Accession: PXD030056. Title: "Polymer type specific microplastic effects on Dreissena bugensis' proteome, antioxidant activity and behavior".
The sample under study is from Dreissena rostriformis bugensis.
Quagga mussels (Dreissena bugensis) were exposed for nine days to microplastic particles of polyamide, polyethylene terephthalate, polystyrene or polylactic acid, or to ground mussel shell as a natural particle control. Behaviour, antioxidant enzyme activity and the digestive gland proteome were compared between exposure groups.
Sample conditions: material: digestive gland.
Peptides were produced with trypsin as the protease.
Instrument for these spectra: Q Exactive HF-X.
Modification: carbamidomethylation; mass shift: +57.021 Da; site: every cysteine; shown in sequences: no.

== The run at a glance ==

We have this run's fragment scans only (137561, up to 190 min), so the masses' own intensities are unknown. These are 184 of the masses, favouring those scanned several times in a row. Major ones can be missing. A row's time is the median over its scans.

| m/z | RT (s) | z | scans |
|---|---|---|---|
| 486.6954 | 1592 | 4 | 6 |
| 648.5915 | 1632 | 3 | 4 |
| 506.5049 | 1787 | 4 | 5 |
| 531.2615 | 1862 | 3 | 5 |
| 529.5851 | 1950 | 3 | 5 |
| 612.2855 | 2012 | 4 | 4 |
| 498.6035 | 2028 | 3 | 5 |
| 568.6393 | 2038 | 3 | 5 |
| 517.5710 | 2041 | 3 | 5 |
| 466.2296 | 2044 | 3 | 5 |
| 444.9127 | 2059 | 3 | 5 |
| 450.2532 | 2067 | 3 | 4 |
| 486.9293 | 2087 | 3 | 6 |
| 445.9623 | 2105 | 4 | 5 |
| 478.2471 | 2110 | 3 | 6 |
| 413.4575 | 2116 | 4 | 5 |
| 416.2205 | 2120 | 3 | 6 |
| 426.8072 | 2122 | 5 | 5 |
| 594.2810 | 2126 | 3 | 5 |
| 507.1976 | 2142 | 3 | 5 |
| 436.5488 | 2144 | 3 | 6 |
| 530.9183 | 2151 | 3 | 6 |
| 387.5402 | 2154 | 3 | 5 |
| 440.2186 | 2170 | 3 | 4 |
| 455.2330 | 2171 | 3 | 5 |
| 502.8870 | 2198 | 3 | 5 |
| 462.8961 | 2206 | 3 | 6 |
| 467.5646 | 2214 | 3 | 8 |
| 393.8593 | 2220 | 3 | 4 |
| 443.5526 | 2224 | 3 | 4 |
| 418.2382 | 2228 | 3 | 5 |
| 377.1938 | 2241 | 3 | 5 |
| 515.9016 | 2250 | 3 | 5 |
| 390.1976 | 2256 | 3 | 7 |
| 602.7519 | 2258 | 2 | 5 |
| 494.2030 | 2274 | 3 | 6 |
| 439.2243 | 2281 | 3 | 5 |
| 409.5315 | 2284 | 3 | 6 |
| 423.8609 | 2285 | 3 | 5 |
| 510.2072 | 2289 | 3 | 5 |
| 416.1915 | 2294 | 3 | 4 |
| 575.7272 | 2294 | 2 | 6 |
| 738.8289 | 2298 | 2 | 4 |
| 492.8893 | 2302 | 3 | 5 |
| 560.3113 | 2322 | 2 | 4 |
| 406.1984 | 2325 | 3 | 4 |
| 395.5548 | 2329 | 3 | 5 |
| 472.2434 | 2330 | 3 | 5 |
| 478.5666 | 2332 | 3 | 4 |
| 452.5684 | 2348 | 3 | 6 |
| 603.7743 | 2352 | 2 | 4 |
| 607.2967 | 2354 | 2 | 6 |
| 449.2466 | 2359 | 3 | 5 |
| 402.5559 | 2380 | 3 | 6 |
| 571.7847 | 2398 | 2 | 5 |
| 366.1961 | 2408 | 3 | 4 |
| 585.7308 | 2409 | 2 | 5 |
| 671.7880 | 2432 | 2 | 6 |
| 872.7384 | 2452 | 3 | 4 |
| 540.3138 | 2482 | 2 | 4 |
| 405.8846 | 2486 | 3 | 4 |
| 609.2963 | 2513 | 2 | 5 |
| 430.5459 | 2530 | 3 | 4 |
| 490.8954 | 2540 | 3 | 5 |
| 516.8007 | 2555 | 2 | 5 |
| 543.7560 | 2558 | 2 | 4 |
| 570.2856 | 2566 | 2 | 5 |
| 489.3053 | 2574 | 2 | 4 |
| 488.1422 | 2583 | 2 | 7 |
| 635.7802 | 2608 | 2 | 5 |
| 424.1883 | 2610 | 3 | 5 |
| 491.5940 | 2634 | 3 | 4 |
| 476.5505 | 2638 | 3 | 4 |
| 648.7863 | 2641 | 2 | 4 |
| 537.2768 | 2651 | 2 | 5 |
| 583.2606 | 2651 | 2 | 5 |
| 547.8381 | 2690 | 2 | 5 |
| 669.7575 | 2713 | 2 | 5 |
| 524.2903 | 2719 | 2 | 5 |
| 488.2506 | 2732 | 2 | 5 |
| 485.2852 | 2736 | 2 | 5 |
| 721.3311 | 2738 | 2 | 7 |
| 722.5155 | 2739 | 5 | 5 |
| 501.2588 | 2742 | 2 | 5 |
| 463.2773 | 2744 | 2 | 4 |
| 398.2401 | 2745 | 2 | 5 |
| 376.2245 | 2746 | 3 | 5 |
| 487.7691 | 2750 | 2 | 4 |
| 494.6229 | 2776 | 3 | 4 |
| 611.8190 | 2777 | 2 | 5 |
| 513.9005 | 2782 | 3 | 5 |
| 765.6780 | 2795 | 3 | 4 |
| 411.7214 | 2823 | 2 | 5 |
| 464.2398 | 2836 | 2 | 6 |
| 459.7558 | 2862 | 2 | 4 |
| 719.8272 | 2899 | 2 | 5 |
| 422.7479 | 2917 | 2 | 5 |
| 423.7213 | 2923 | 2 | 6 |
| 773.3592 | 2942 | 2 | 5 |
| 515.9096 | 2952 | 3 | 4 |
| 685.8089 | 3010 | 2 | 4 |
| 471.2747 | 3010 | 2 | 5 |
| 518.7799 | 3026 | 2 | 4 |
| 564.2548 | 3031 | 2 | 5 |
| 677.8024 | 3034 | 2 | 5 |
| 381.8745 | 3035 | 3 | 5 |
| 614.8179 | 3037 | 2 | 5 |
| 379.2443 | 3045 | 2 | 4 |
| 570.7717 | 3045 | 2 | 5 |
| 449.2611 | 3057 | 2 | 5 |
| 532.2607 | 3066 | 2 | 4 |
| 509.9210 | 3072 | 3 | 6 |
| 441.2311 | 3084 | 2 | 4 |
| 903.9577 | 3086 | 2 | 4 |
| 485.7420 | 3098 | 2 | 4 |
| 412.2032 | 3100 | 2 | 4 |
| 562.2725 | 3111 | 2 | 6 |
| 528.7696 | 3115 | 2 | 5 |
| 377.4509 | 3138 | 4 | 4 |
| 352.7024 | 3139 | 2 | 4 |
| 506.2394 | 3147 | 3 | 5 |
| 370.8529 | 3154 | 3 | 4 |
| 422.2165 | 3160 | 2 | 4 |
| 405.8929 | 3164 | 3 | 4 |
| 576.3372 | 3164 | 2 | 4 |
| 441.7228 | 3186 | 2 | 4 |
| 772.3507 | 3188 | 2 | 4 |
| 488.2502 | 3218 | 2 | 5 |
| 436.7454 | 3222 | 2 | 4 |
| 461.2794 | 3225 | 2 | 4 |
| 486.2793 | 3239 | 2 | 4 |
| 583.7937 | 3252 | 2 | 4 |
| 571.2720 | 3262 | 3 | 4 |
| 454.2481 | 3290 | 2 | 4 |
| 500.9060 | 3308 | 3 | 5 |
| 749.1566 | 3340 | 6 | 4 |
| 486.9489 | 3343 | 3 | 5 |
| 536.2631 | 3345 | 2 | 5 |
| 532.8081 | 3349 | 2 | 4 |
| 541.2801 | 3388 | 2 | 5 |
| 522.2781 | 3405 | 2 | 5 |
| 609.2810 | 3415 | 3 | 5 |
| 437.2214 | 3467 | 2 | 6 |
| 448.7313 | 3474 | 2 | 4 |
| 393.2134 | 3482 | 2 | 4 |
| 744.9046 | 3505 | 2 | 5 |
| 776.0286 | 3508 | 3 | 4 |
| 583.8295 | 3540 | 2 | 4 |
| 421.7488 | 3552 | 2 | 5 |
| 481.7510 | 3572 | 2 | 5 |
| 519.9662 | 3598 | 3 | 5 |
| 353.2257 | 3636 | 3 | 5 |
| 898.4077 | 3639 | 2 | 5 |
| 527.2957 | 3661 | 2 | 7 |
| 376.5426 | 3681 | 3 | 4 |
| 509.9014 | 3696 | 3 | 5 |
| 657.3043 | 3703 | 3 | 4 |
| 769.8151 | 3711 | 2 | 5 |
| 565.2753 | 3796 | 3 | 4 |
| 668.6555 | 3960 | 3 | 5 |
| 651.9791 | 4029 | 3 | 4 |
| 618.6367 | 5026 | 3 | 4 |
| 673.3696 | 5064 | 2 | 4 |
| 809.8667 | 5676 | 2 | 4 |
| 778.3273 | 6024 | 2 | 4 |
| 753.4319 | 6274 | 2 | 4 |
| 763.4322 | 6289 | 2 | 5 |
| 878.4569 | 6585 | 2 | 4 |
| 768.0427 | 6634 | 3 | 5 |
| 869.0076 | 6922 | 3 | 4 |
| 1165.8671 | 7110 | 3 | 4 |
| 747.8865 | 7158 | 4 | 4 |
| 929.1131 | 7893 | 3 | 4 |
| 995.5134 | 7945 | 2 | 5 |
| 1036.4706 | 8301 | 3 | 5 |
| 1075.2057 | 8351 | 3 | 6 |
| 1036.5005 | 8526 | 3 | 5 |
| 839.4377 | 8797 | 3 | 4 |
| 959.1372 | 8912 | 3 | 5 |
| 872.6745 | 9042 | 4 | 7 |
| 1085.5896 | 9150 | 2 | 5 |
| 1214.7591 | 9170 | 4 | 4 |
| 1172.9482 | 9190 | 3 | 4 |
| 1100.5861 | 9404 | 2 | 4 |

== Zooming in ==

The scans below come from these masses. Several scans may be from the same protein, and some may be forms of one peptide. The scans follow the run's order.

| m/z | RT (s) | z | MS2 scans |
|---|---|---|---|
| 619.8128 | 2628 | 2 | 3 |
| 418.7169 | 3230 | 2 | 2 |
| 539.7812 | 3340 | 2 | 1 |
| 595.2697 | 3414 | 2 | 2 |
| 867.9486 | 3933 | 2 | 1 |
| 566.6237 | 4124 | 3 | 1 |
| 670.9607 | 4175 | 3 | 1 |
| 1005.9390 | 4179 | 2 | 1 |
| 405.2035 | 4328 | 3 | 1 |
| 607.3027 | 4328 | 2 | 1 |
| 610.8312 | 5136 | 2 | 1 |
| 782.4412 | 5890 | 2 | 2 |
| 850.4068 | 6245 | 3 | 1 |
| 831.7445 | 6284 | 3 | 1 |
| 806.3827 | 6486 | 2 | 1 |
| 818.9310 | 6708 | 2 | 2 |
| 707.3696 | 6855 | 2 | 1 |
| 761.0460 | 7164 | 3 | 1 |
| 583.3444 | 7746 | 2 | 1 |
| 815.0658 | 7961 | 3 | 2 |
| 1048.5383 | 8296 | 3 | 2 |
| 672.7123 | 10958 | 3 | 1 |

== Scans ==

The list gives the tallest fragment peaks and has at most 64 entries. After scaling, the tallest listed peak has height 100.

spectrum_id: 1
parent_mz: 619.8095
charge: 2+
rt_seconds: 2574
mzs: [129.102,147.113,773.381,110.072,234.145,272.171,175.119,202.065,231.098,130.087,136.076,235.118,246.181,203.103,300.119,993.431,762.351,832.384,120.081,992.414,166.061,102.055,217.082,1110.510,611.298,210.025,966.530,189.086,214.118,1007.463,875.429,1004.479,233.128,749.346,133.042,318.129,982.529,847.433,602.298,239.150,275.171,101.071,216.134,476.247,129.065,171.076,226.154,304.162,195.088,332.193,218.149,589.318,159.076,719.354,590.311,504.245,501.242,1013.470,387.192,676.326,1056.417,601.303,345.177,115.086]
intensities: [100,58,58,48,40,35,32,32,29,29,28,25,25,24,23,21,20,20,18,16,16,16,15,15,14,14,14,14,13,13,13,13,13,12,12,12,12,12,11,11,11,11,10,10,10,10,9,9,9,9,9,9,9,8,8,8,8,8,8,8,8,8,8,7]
Peak assignments:
y1 +K	147.113
y2 +V	246.181
y6	590.311
y10	1110.510
b2 +KP	226.154
b9	993.431
y1-H2O	129.102
y1-NH3	130.087
y8-H2O	832.384
precursor-NH3(2+)	611.298
Imm-E	102.055
Imm-Y	136.076
Call: KPYEMSAADVK [confident]
Protein: PH domain-containing protein (DPMN_015267, A0A9D4S5E9, Dreissena polymorpha)
Probably mixed in: TESFPAEGSNAK, charge 2, m/z 619.29; its peaks: y2 218.149, b2 231.098, b3 318.129, y3 332.193, y5 476.247, y7 676.326, y8 773.381

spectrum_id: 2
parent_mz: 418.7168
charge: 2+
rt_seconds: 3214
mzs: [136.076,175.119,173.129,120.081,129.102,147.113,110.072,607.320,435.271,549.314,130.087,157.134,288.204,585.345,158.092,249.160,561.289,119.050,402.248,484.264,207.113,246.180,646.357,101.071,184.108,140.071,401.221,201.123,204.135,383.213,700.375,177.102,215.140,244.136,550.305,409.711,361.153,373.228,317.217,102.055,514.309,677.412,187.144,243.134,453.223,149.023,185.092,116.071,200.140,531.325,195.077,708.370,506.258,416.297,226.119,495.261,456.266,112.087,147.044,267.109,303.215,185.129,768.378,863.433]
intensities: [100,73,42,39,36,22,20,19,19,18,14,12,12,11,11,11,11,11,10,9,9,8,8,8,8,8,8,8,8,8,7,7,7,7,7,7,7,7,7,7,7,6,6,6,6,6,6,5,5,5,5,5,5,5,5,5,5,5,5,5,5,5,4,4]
Peak assignments:
y1 +R	175.119
y2 +L	288.204
y3 +F	435.271
y4 +D	550.305
y5 +G	607.320
y6 +T	708.370
y1-NH3	158.092
a1	101.071
precursor-H2O(2+)	409.711
Imm-R-NH3	112.087
Imm-F	120.081
Call: QTGDFLR [confident]
Protein: Uncharacterized protein (DPMN_139111, A0A9D4G540, Dreissena polymorpha)

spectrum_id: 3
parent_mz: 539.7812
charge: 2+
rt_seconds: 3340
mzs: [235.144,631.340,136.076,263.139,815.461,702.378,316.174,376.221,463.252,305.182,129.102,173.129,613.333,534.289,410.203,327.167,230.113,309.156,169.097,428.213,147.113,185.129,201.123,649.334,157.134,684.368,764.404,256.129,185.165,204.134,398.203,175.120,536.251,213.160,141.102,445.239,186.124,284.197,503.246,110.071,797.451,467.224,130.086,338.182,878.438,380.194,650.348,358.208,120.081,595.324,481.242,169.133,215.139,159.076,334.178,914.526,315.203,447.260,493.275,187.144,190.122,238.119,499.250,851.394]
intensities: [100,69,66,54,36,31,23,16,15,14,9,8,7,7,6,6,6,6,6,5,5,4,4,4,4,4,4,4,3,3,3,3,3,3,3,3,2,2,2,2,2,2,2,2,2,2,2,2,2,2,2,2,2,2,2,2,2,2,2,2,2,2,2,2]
Peak assignments:
y1 +K	147.113
y3 +AS	305.182
y5 +AC	536.251
y6 +L	649.334
y8 +TQ	878.438
b2 +SL	201.123
y1-H2O	129.102
y1-NH3	130.086
y7-H2O(2+)	380.194
a2	173.129
Call: SLTQLACASK [probable]
Protein: SCP domain-containing protein (DPMN_026802, A0A9D4LU28, Dreissena polymorpha)
Probably mixed in: YVIAPASATGK, charge 2, m/z 539.30; its peaks: y2 204.134, b2 263.139, b3 376.221, b4 447.260, y5 463.252, y6 534.289, y7 631.340, b7 702.378, y9 815.461, y10 914.526

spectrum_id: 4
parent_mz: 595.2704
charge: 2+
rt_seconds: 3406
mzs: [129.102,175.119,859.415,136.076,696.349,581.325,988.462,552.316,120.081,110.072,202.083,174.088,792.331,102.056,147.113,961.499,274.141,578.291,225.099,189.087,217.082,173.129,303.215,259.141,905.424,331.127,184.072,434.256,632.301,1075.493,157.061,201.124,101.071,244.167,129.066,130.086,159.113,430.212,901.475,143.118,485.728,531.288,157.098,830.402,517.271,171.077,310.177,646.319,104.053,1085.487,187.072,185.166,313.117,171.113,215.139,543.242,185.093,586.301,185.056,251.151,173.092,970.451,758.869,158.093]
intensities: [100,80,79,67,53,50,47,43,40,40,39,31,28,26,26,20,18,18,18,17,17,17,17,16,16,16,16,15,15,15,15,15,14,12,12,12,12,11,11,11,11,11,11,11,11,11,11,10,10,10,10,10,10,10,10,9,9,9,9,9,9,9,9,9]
Peak assignments:
y1 +R	175.119
y2 +K	303.215
y3 +M	434.256
y4 +F	581.325
y5 +D	696.349
y6 +Y	859.415
y6(2+)	430.212
y7 +E	988.462
y8 +S	1075.493
b2 +NS	202.083
b3 +E	331.127
y1-NH3	158.093
y7-H2O	970.451
y7-H2O(2+)	485.728
b2-H2O	184.072
b2-NH3	185.056
b3-H2O	313.117
a2	174.088
int(SE-CO)	189.087
int(SE)	217.082
Imm-E	102.056
Imm-M	104.053
Imm-F	120.081
Imm-Y	136.076
Call: NSEYDFMKR [confident]
Protein: Uncharacterized protein (DPMN_139111, A0A9D4G540, Dreissena polymorpha)

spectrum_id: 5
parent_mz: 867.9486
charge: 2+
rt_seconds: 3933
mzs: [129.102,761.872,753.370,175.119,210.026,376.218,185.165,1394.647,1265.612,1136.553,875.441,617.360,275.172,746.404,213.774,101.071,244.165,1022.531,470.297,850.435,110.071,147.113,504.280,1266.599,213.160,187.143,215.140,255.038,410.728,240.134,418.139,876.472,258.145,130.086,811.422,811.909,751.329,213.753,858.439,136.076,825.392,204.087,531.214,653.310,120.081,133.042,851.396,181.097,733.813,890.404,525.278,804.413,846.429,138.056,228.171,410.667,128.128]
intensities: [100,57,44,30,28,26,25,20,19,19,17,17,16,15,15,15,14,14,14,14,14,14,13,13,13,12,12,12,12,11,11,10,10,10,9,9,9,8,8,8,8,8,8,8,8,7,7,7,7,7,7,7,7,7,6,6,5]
Peak assignments: no ion series assigned
Call: unassigned

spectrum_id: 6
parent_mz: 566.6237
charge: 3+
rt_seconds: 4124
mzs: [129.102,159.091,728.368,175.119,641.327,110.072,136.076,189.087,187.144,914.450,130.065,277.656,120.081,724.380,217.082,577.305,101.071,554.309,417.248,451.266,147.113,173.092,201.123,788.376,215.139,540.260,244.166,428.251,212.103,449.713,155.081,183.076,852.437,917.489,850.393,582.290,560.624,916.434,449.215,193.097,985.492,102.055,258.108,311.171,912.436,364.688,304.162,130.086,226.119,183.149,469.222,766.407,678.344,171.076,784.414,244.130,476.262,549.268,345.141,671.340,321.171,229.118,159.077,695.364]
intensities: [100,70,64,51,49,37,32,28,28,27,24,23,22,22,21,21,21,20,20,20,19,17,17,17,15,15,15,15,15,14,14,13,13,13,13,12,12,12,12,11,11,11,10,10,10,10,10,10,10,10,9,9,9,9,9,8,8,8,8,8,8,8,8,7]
Peak assignments:
y1 +R	175.119
y2 +E	304.162
y3 +L	417.248
y4 +H	554.309
y4(2+)	277.656
y5 +S	641.327
y5(2+)	321.171
y6 +S	728.368
y6(2+)	364.688
y7 +W	914.450
y8 +A	985.492
y11(2+) +KDL	671.340
b3 +EAG	258.108
b8	784.414
y7-NH3(2+)	449.215
b2-H2O	183.076
b6-H2O	582.290
b7-H2O	695.364
b8-H2O	766.407
a1	102.055
a2	173.092
precursor-H2O(3+)	560.624
int(DL-CO)	201.123
int(DL)	229.118
int(KD)	244.130
int(KDLA)	428.251
Imm-H	110.072
Imm-W	159.091
Call: EAGVKDLAWSSHLER [confident]
Protein: SCP domain-containing protein (DPMN_026802, A0A9D4LU28, Dreissena polymorpha)

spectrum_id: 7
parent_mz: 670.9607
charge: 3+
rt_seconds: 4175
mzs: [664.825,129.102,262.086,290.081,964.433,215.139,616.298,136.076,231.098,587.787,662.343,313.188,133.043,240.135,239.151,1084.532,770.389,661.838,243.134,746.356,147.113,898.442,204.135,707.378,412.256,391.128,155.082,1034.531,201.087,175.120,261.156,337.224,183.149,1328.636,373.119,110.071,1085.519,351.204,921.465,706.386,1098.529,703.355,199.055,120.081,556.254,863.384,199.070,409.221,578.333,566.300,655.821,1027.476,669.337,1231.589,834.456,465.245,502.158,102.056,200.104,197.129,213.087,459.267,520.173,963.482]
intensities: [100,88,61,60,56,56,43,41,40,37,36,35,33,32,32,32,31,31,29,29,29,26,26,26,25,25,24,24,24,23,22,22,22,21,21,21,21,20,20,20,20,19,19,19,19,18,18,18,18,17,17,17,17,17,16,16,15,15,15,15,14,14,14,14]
Peak assignments:
y1 +K	147.113
y2 +G	204.135
y3 +F	351.204
y4 +N	465.245
y5 +T	566.300
y6 +H	703.355
y7 +C	863.384
y8 +T	964.433
y10(2+) +PI	587.787
y11 +G	1231.589
y11(2+)	616.298
y12 +P	1328.636
y12(2+)	664.825
y13(2+) +Y	746.356
b2 +CE	290.081
b3 +T	391.128
b4 +E	520.173
y1-H2O	129.102
y12-H2O(2+)	655.821
b3-H2O	373.119
b4-H2O	502.158
a1	133.043
a2	262.086
int(PG)	155.082
int(IT-H2O)	197.129
int(ET-H2O)	213.087
int(IT)	215.139
int(ET)	231.098
Imm-E	102.056
Imm-H	110.071
Imm-F	120.081
Imm-Y	136.076
Call: CETEYPGPITCHTNFGK [confident]
Protein: SCP domain-containing protein (DPMN_026802, A0A9D4LU28, Dreissena polymorpha)
Probably mixed in: ELAEQTIM[+15.9949]YAR, charge 2, m/z 670.83; its peaks: y1 175.120, b2 243.134, y3 409.221, y4 556.254, y5 669.337, y6 770.389, y7 898.442, y9 1098.529

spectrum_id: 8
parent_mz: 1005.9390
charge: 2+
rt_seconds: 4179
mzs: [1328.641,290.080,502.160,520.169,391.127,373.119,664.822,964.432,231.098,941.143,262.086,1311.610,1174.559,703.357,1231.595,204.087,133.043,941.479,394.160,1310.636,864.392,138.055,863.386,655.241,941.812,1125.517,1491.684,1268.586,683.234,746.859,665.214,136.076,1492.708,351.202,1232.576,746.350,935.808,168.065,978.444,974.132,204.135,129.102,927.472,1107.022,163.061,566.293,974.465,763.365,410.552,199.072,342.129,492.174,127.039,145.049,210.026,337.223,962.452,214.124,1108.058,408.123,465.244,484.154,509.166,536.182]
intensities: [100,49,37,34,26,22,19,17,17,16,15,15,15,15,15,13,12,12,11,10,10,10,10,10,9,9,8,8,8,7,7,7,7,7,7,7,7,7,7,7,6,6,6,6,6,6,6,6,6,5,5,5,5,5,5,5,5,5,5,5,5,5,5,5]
The same neutral mass as scan 7, in a different charge state and at about the same time. The peaks in common include scan 7's y5, y6, y7, y8, y11, y12, y12(2+) and y13(2+).
Peak assignments:
y2 +GK	204.135
y3 +F	351.202
y4 +N	465.244
y5 +T	566.293
y6 +H	703.357
y7 +C	863.386
y8 +T	964.432
y10 +PI	1174.559
y11 +G	1231.595
y12 +P	1328.641
y12(2+)	664.822
y13 +Y	1491.684
y13(2+)	746.350
b2 +CE	290.080
b3 +T	391.127
b4 +E	520.169
b5 +Y	683.234
y1-H2O	129.102
y12-H2O	1310.636
y12-NH3	1311.610
b3-H2O	373.119
b4-H2O	502.160
b5-H2O	665.214
a1	133.043
a2	262.086
a4	492.174
a5	655.241
int(ET)	231.098
int(TEY)	394.160
Imm-Y	136.076
y7 M+1	864.392
Call: CETEYPGPITCHTNFGK [confident]
Protein: SCP domain-containing protein (DPMN_026802, A0A9D4LU28, Dreissena polymorpha)

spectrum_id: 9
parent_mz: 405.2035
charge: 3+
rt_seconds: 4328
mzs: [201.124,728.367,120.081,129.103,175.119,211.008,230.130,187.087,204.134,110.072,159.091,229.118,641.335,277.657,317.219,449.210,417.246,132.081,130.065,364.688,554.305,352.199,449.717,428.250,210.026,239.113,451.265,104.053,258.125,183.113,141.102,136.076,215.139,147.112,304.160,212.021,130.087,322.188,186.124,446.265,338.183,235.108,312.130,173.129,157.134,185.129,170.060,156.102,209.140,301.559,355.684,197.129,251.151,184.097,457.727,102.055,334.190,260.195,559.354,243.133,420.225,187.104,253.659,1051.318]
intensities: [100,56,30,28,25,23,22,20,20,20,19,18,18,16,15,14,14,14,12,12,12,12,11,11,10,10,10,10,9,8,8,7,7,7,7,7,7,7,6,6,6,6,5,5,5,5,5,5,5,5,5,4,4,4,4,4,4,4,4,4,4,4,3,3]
Against scan 6, this peptide measures about 484.26 Da lighter. Shared peaks include scan 6's y1, y2, y3, y4, y4(2+), y5, y6 and y6(2+).
Peak assignments:
y1 +R	175.119
y2 +E	304.160
y3 +L	417.246
y4 +H	554.305
y4(2+)	277.657
y5 +S	641.335
y6 +S	728.367
y6(2+)	364.688
y7(2+) +W	457.727
b2 +DL	229.118
y6-H2O(2+)	355.684
y7-NH3(2+)	449.210
a2	201.124
int(LA-CO)	157.134
int(LA)	185.129
int(LE-CO)	215.139
int(AW-CO)	230.130
int(LE)	243.133
int(HL)	251.151
int(AW)	258.125
int(SSH)	312.130
int(SHL)	338.183
Imm-E	102.055
Imm-H	110.072
Imm-W	159.091
Call: DLAWSSHLER [confident]
Protein: SCP domain-containing protein (DPMN_026802, A0A9D4LU28, Dreissena polymorpha)

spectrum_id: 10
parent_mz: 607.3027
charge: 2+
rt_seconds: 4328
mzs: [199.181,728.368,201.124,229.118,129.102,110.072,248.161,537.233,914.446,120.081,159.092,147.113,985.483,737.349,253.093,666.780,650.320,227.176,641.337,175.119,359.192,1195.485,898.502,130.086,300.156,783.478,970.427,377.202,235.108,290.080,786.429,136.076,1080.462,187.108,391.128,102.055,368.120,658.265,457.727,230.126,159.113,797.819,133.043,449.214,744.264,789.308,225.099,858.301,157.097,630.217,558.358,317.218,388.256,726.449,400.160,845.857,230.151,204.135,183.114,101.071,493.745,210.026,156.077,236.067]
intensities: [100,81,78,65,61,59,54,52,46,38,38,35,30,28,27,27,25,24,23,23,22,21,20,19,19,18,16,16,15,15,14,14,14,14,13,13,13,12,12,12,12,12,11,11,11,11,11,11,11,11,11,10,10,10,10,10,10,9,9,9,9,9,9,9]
The same neutral mass as scan 9, in a different charge state and at about the same time. The peaks in common include that scan's b2, y1, y5, y6 and y7(2+).
Peak assignments:
y1 +R	175.119
y5	641.337
y6 +S	728.368
y7 +W	914.446
y7(2+)	457.727
y8 +A	985.483
b2 +DL	229.118
b3 +A	300.156
y7-NH3(2+)	449.214
a2	201.124
Imm-E	102.055
Imm-H	110.072
Imm-W	159.092
Call: DLAWSSHLER [confident]
Protein: SCP domain-containing protein (DPMN_026802, A0A9D4LU28, Dreissena polymorpha)

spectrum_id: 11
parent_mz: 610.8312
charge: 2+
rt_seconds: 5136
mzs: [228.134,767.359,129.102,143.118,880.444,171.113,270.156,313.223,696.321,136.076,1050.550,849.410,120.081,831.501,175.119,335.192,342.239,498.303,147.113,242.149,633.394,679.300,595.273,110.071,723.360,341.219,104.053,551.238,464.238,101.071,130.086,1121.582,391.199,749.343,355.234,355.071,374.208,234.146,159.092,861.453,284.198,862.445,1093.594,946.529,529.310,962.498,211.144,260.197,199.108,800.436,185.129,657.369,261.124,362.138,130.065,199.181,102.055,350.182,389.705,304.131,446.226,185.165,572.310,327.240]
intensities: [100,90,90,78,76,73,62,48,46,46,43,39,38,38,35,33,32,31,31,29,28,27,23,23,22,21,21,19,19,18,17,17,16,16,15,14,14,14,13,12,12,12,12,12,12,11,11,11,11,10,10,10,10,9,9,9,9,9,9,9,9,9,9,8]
Peak assignments:
y1 +K	147.113
y2 +S	234.146
y3 +T	335.192
y4 +E	464.238
y5 +M	595.273
y6 +T	696.321
y7 +A	767.359
y8 +L	880.444
y10 +GL	1050.550
y11 +A	1121.582
b2 +VA	171.113
b3 +G	228.134
b4 +L	341.219
y1-H2O	129.102
y1-NH3	130.086
y4-H2O	446.226
y6-NH3	679.300
y7-H2O	749.343
a2	143.118
a4	313.223
int(LA)	185.129
int(AGL)	242.149
int(GLL)	284.198
int(ATM)	304.131
int(AGLL)	355.234
int(TME)	362.138
Imm-E	102.055
Imm-M	104.053
Call: VAGLLATMETSK [confident]
Protein: Uncharacterized protein (DPMN_139111, A0A9D4G540, Dreissena polymorpha)
Probably mixed in: KFDPTPYLLK, charge 2, m/z 611.35; its peaks: y2 260.197, b3 391.199, y5 633.394, y7 831.501, b7 849.410, y8 946.529, b8 962.498, y9 1093.594

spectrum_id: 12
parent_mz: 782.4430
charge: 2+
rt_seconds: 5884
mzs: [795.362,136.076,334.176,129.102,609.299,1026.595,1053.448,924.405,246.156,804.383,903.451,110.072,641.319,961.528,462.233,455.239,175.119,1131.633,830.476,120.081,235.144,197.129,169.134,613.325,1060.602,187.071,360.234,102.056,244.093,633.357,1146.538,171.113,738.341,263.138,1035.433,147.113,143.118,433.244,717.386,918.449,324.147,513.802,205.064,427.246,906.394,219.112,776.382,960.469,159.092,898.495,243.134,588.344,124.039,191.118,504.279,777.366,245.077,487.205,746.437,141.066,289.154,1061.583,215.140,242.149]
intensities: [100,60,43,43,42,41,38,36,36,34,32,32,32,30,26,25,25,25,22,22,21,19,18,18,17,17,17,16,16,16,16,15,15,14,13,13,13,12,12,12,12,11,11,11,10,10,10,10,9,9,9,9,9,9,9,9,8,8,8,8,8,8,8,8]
Peak assignments:
y1 +K	147.113
y6	633.357
y7 +L	746.437
y9 +NT	961.528
y10 +V	1060.602
y11 +A	1131.633
b2 +AV	171.113
b3 +Y	334.176
b4 +V	433.244
b5 +A	504.279
b7 +VN	717.386
y1-H2O	129.102
a2	143.118
Imm-Y	136.076
Call: AVYVAVNTLSNTLAK [confident]
Protein: Uncharacterized protein (DPMN_139111, A0A9D4G540, Dreissena polymorpha)
Probably mixed in: AFVHWYVGEGM[+15.9949]EEGEFSEAR, charge 3, m/z 782.68; its peaks: y1 175.119, b2 219.112, y2 246.156, b4 455.239, y4 462.233, y5 609.299, b5 641.319, y6 738.341, y7 795.362, b6 804.383, b7 903.451, y8 924.405, b8 960.469, y9 1053.448, b10 1146.538

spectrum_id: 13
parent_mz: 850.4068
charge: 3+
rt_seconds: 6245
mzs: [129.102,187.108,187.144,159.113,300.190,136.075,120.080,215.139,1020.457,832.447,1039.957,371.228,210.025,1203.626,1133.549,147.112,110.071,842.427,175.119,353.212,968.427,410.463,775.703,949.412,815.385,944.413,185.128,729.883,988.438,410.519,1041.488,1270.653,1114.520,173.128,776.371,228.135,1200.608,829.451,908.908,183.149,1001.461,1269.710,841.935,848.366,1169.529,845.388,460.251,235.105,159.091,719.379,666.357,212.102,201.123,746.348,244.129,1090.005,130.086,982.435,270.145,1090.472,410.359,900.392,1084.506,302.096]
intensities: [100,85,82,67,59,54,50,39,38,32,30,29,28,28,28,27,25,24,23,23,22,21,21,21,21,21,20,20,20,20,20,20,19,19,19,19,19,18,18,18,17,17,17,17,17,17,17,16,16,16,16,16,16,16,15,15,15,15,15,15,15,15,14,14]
Peak assignments:
y1 +K	147.112
y4 +NQA	460.251
y8	848.366
y9 +T	949.412
y10 +A	1020.457
y11 +L	1133.549
y17(2+)	908.908
y18(2+) +F	982.435
y19(2+) +D	1039.957
b2 +SV	187.108
b3 +L	300.190
b4 +A	371.228
y1-H2O	129.102
y1-NH3	130.086
y2-NH3	201.123
y17-NH3(2+)	900.392
b4-H2O	353.212
b10-NH3	1041.488
a2	159.113
int(LA)	185.128
int(NP)	212.102
Imm-H	110.071
Imm-F	120.080
Imm-Y	136.075
Call: SVLAVDFNPDGYHLATGSEDNQAK selected as M+1 [confident]
Protein: Pre-mRNA processing factor 4 (PRP4)-like domain-containing protein (DPMN_154025, A0A9D4J9Y6, Dreissena polymorpha)

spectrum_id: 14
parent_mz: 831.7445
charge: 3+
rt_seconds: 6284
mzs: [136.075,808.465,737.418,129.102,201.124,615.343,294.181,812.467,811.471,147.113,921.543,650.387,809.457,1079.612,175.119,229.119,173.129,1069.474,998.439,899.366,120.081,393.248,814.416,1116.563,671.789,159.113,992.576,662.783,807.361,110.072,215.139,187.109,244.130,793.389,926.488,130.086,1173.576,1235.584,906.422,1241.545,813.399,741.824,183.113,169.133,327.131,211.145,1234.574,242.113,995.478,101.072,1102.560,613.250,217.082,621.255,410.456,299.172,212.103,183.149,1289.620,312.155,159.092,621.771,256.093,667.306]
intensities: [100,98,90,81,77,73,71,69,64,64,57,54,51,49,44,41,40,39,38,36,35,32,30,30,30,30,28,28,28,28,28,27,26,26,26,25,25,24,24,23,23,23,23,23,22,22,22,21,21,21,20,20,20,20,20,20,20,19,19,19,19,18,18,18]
Peak assignments: no ion series assigned
Call: none found

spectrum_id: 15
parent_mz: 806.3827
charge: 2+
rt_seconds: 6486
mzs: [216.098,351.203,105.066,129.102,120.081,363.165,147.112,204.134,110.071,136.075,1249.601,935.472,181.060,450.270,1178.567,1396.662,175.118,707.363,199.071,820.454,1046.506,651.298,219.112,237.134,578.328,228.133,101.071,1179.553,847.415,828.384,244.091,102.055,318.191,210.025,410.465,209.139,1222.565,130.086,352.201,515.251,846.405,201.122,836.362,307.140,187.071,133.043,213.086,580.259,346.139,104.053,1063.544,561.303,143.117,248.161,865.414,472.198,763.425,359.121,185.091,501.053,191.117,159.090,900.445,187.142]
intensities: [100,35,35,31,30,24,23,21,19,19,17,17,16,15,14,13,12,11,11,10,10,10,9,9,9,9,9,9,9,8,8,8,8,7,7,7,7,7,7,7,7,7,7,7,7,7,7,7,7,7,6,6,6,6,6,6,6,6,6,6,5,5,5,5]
Peak assignments:
y1 +K	147.112
y2 +G	204.134
y3 +F	351.203
y4 +V	450.270
y5 +Q	578.328
y6 +E	707.363
y7 +I	820.454
y8 +D	935.472
y9 +Q	1063.544
y10 +D	1178.567
y11 +A	1249.601
y12 +F	1396.662
b2 +SQ	216.098
b3 +F	363.165
y1-H2O	129.102
y1-NH3	130.086
y5-NH3	561.303
y9-NH3	1046.506
b2-NH3	199.071
b3-NH3	346.139
int(AD)	187.071
int(FA-CO)	191.117
int(FA)	219.112
int(QV)	228.133
int(DQ)	244.091
int(DQD)	359.121
Imm-Q	101.071
Imm-E	102.055
Imm-F	120.081
Call: SQFADQDIEQVFGK [confident]
Protein: Uncharacterized protein (DPMN_139111, A0A9D4G540, Dreissena polymorpha)

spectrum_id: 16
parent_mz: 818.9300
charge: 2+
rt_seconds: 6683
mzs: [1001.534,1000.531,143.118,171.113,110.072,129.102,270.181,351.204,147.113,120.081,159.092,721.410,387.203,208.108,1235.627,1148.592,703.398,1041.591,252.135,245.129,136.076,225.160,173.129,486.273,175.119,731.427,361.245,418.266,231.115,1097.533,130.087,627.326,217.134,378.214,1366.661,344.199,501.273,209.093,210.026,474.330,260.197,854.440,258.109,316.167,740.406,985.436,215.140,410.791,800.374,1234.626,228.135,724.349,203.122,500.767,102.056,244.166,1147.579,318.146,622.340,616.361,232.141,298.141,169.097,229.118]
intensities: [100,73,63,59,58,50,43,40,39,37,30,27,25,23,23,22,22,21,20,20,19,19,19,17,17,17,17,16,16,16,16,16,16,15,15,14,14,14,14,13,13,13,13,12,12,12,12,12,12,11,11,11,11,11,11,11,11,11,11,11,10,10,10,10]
Peak assignments:
y1 +K	147.113
y2 +I	260.197
y4 +SA	418.266
y7 +GVE	703.398
y10 +PAE	1000.531
y10(2+)	500.767
y12 +SF	1234.626
b2 +VA	171.113
b3 +V	270.181
y1-H2O	129.102
y1-NH3	130.087
a2	143.118
int(AEG)	258.109
int(PAE)	298.141
int(FPA)	316.167
int(VMS)	318.146
Imm-E	102.056
Imm-F	120.081
y10(2+) M+1	501.273
y10 M+1	1001.534
y12 M+1	1235.627
Call: VAVMSFPAEGVESAIK selected as M+2 [confident]
Protein: Cyclin-G-associated kinase (DPMN_056752, A0A9D4CT46, Dreissena polymorpha)

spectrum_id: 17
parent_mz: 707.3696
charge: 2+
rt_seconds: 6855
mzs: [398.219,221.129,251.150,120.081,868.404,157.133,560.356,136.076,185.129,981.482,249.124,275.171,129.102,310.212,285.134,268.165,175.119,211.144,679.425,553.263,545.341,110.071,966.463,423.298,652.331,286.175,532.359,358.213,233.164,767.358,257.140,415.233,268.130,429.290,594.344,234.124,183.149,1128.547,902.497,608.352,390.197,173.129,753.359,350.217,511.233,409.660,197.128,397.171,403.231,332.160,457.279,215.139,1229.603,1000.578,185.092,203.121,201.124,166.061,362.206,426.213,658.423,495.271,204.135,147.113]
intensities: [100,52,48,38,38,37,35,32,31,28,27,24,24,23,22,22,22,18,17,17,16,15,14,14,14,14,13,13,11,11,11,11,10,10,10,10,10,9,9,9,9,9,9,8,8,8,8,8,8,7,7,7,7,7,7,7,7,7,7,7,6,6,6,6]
Peak assignments:
y1 +K	147.113
y3 +GA	275.171
y4 +D	390.197
y5 +Y	553.263
y6 +V	652.331
y7 +D	767.358
y8 +T	868.404
y9 +I	981.482
y10 +F	1128.547
y11 +T	1229.603
b2 +AL	185.129
b3 +T	286.175
y1-H2O	129.102
y2-NH3	201.124
b3-H2O	268.165
b4-H2O	415.233
a2	157.133
int(LTF)	362.206
Imm-F	120.081
Imm-Y	136.076
Call: ALTFITDVYDGAK [confident]
Protein: Uncharacterized protein (DPMN_139111, A0A9D4G540, Dreissena polymorpha)

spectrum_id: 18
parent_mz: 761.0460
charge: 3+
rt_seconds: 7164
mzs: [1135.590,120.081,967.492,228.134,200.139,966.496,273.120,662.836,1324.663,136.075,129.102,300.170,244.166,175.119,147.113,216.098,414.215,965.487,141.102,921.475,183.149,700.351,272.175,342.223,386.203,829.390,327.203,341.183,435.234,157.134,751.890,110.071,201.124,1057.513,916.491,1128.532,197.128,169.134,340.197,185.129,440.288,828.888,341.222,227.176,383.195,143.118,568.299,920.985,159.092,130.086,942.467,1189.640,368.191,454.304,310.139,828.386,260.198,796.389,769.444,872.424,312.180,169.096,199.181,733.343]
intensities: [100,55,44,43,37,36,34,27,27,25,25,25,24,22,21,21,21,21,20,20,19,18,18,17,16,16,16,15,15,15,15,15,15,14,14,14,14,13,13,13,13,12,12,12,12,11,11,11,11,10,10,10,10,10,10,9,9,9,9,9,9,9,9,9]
Peak assignments:
y1 +R	175.119
y3 +PY	435.234
y6 +GHA	700.351
y7 +E	829.390
y8 +I	942.467
y9 +D	1057.513
y10 +A	1128.532
y12 +PV	1324.663
y12(2+)	662.836
y15(2+) +SDE	828.386
b2 +LW	300.170
b3 +N	414.215
a2	272.175
int(NLV)	327.203
int(PVAD)	383.195
Imm-H	110.071
Imm-Y	136.075
Imm-W	159.092
y15(2+) M+1	828.888
Call: LWNLVSDEPVADIEGHAPYR [confident]
Protein: Pre-mRNA processing factor 4 (PRP4)-like domain-containing protein (DPMN_154025, A0A9D4J9Y6, Dreissena polymorpha)

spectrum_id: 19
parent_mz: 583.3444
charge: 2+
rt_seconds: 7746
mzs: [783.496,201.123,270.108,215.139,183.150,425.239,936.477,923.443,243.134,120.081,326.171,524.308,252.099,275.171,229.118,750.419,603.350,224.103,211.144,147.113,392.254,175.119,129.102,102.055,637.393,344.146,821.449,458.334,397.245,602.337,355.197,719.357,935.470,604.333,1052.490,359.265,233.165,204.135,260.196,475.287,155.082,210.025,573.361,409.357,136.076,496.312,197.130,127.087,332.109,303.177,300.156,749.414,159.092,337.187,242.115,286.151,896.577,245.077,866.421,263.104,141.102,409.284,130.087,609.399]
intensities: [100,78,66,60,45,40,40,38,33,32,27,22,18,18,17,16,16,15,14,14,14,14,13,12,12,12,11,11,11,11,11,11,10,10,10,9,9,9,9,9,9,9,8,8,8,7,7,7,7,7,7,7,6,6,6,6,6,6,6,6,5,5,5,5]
Peak assignments:
y1 +K	147.113
y2 +L	260.196
y3 +V	359.265
y4 +V	458.334
y5 +D	573.361
y7 +PL	783.496
y7(2+)	392.254
y8 +L	896.577
b3 +DGP	270.108
y1-H2O	129.102
y1-NH3	130.087
b3-H2O	252.099
a3	242.115
int(PLD)	326.171
int(PLDV)	425.239
int(PLDVV)	524.308
int(PLDVVL)	637.393
Call: DGPLPLDVVLK [confident]
Protein: Cyclin-G-associated kinase (DPMN_056752, A0A9D4CT46, Dreissena polymorpha)

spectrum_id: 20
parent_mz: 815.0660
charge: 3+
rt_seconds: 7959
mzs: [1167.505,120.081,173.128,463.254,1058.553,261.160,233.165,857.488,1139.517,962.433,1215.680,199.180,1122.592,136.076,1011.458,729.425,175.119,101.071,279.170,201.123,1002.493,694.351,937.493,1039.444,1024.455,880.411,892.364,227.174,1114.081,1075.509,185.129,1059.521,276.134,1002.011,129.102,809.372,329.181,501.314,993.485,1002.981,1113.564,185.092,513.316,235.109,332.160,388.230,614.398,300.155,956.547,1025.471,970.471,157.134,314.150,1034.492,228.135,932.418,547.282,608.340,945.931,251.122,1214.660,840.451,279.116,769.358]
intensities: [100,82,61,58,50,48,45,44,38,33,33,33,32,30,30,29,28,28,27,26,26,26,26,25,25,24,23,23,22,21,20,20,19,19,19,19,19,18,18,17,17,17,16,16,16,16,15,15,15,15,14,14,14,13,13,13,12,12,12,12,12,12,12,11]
Peak assignments:
y1 +R	175.119
y5	547.282
y6 +F	694.351
y7 +D	809.372
y8 +A	880.411
y9 +M	1011.458
b2 +IL	227.174
a2	199.180
Imm-Q	101.071
Imm-F	120.081
Call: ILFSNKEELQETMADFGISDR [probable]
Protein: Cyclin-G-associated kinase (DPMN_056752, A0A9D4CT46, Dreissena polymorpha)

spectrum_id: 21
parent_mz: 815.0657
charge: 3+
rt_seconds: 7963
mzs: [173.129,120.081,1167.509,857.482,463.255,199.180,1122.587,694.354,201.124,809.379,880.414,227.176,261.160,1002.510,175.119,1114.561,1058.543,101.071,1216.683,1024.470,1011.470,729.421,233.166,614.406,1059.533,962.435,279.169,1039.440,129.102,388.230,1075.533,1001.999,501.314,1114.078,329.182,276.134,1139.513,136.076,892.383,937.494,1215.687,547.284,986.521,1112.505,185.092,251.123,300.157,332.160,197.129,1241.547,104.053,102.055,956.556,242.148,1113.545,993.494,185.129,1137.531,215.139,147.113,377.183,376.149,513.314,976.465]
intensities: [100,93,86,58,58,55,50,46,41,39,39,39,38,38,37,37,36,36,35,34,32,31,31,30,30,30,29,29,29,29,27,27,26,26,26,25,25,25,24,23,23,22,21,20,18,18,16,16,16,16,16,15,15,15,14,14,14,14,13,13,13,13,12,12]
The same precursor as scan 20 and at about the same time. The peaks in common include scan 20's b2, y1, y5, y6, y7 and y8.
Peak assignments:
y1 +R	175.119
y3 +SD	377.183
y5 +GI	547.284
y6 +F	694.354
y7 +D	809.379
y8 +A	880.414
y10 +TM	1112.505
y11 +E	1241.547
b2 +IL	227.176
a2	199.180
Imm-Q	101.071
Imm-E	102.055
Imm-M	104.053
Imm-F	120.081
Call: ILFSNKEELQETMADFGISDR [confident]
Protein: Cyclin-G-associated kinase (DPMN_056752, A0A9D4CT46, Dreissena polymorpha)

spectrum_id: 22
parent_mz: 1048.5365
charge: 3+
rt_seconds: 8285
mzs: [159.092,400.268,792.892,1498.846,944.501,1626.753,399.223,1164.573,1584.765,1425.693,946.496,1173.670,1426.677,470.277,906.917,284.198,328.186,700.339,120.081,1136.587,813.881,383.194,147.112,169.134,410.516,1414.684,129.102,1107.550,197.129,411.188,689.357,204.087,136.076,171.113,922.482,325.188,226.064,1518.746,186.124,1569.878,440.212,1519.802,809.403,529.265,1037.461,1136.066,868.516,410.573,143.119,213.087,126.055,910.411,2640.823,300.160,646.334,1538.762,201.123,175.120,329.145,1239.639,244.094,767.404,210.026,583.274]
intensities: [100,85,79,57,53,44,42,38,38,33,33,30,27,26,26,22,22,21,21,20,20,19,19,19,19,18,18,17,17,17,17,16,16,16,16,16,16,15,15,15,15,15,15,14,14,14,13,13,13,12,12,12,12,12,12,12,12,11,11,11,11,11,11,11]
Peak assignments: no ion series assigned
Call: none found

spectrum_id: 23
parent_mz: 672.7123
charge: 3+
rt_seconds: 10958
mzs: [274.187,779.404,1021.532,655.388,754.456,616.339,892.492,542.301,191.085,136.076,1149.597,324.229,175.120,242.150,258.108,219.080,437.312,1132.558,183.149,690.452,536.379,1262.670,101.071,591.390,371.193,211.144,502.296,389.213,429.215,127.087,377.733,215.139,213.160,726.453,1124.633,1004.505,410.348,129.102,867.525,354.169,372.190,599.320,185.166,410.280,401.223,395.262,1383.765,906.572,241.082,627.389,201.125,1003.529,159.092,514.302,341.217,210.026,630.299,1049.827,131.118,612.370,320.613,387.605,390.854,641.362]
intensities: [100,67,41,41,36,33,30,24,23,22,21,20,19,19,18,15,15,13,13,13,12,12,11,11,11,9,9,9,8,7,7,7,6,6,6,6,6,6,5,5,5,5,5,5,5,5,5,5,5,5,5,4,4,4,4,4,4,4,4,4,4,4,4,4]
Peak assignments:
y1 +R	175.120
y2 +V	274.187
y3 +D	389.213
y4 +L	502.296
y5 +N	616.339
y6 +Y	779.404
y7 +L	892.492
y8 +E	1021.532
y9 +Q	1149.597
y10 +L	1262.670
b2 +M[+15.9949]A	219.080
b4 +PI	429.215
b5 +L	542.301
b6 +L	655.388
b7 +V	754.456
b8 +L	867.525
b10 +QE	1124.633
y3-NH3	372.190
y5-NH3	599.320
y8-H2O	1003.529
y8-NH3	1004.505
y9-NH3	1132.558
b6-CH4SO	591.390
b7-CH4SO	690.452
b12-NH3	1383.765
a2	191.085
a4	401.223
a5	514.302
a6	627.389
a7	726.453
int(PI-CO)	183.149
int(LV-CO)	185.166
int(PI)	211.144
int(LV)	213.160
int(LQ)	242.150
int(QE)	258.108
int(PIL)	324.229
int(VLQ)	341.217
int(LQE)	371.193
int(APIL)	395.262
int(PILL)	437.312
int(PILLV)	536.379
Imm-Q	101.071
Imm-Y	136.076
Call: M[+15.9949]APILLVLQELYNLDVR [confident]
Protein: Uncharacterized protein (DPMN_139111, A0A9D4G540, Dreissena polymorpha)

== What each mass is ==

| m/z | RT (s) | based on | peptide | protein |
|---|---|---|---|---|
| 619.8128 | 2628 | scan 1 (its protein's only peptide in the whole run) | KPYEMSAADVK | PH domain-containing protein (A0A9D4S5E9) (rests on one peptide) |
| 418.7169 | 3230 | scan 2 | QTGDFLR | Uncharacterized protein (A0A9D4G540) |
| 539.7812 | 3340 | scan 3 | SLTQLACASK | SCP domain-containing protein (A0A9D4LU28) |
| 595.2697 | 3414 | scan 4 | NSEYDFMKR | Uncharacterized protein (A0A9D4G540) |
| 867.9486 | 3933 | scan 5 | not assigned | - |
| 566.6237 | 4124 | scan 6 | EAGVKDLAWSSHLER | SCP domain-containing protein (A0A9D4LU28) |
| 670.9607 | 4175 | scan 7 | CETEYPGPITCHTNFGK | SCP domain-containing protein (A0A9D4LU28) |
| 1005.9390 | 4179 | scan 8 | CETEYPGPITCHTNFGK | SCP domain-containing protein (A0A9D4LU28) |
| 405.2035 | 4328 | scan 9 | DLAWSSHLER | SCP domain-containing protein (A0A9D4LU28) |
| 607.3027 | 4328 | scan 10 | DLAWSSHLER | SCP domain-containing protein (A0A9D4LU28) |
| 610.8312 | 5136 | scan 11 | VAGLLATMETSK | Uncharacterized protein (A0A9D4G540) |
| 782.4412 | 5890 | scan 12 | AVYVAVNTLSNTLAK | Uncharacterized protein (A0A9D4G540) |
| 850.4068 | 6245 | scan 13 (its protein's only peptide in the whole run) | SVLAVDFNPDGYHLATGSEDNQAK selected as M+1 | Pre-mRNA processing factor 4 (PRP4)-like domain-containing protein (A0A9D4J9Y6) (rests on one peptide) |
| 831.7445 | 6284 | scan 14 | not assigned | - |
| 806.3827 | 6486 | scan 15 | SQFADQDIEQVFGK | Uncharacterized protein (A0A9D4G540) |
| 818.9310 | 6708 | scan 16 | VAVMSFPAEGVESAIK selected as M+2 | Cyclin-G-associated kinase (A0A9D4CT46) |
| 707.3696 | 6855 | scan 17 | ALTFITDVYDGAK | Uncharacterized protein (A0A9D4G540) |
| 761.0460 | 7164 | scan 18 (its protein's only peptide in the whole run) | LWNLVSDEPVADIEGHAPYR | Pre-mRNA processing factor 4 (PRP4)-like domain-containing protein (A0A9D4J9Y6) (rests on one peptide) |
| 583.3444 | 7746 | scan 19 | DGPLPLDVVLK | Cyclin-G-associated kinase (A0A9D4CT46) |
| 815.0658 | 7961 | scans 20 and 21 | ILFSNKEELQETMADFGISDR | Cyclin-G-associated kinase (A0A9D4CT46) |
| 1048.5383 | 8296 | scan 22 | not assigned | - |
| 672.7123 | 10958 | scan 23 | M[+15.9949]APILLVLQELYNLDVR | Uncharacterized protein (A0A9D4G540) |

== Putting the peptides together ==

- Scans 2, 4, 11, 12, 15, 17 and 23: 7 peptides of Uncharacterized protein (DPMN_139111, A0A9D4G540, Dreissena polymorpha). These scans cover residues 73-85, 100-122, 339-353, 395-401, 702-713 and 755-771 of its 818 residues.
- Scans 3, 6, 7, 8, 9 and 10: 4 peptides of SCP domain-containing protein (DPMN_026802, A0A9D4LU28, Dreissena polymorpha). These scans cover residues 42-56, 64-80 and 128-137 of its 152 residues.
- Scans 13 and 18: 2 peptides of Pre-mRNA processing factor 4 (PRP4)-like domain-containing protein (DPMN_154025, A0A9D4J9Y6, Dreissena polymorpha). These scans cover residues 297-316 and 400-423 of its 518 residues.
- Scans 16, 19, 20 and 21: 3 peptides of Cyclin-G-associated kinase (DPMN_056752, A0A9D4CT46, Dreissena polymorpha). These scans cover residues 135-145, 405-420 and 722-742 of its 1336 residues.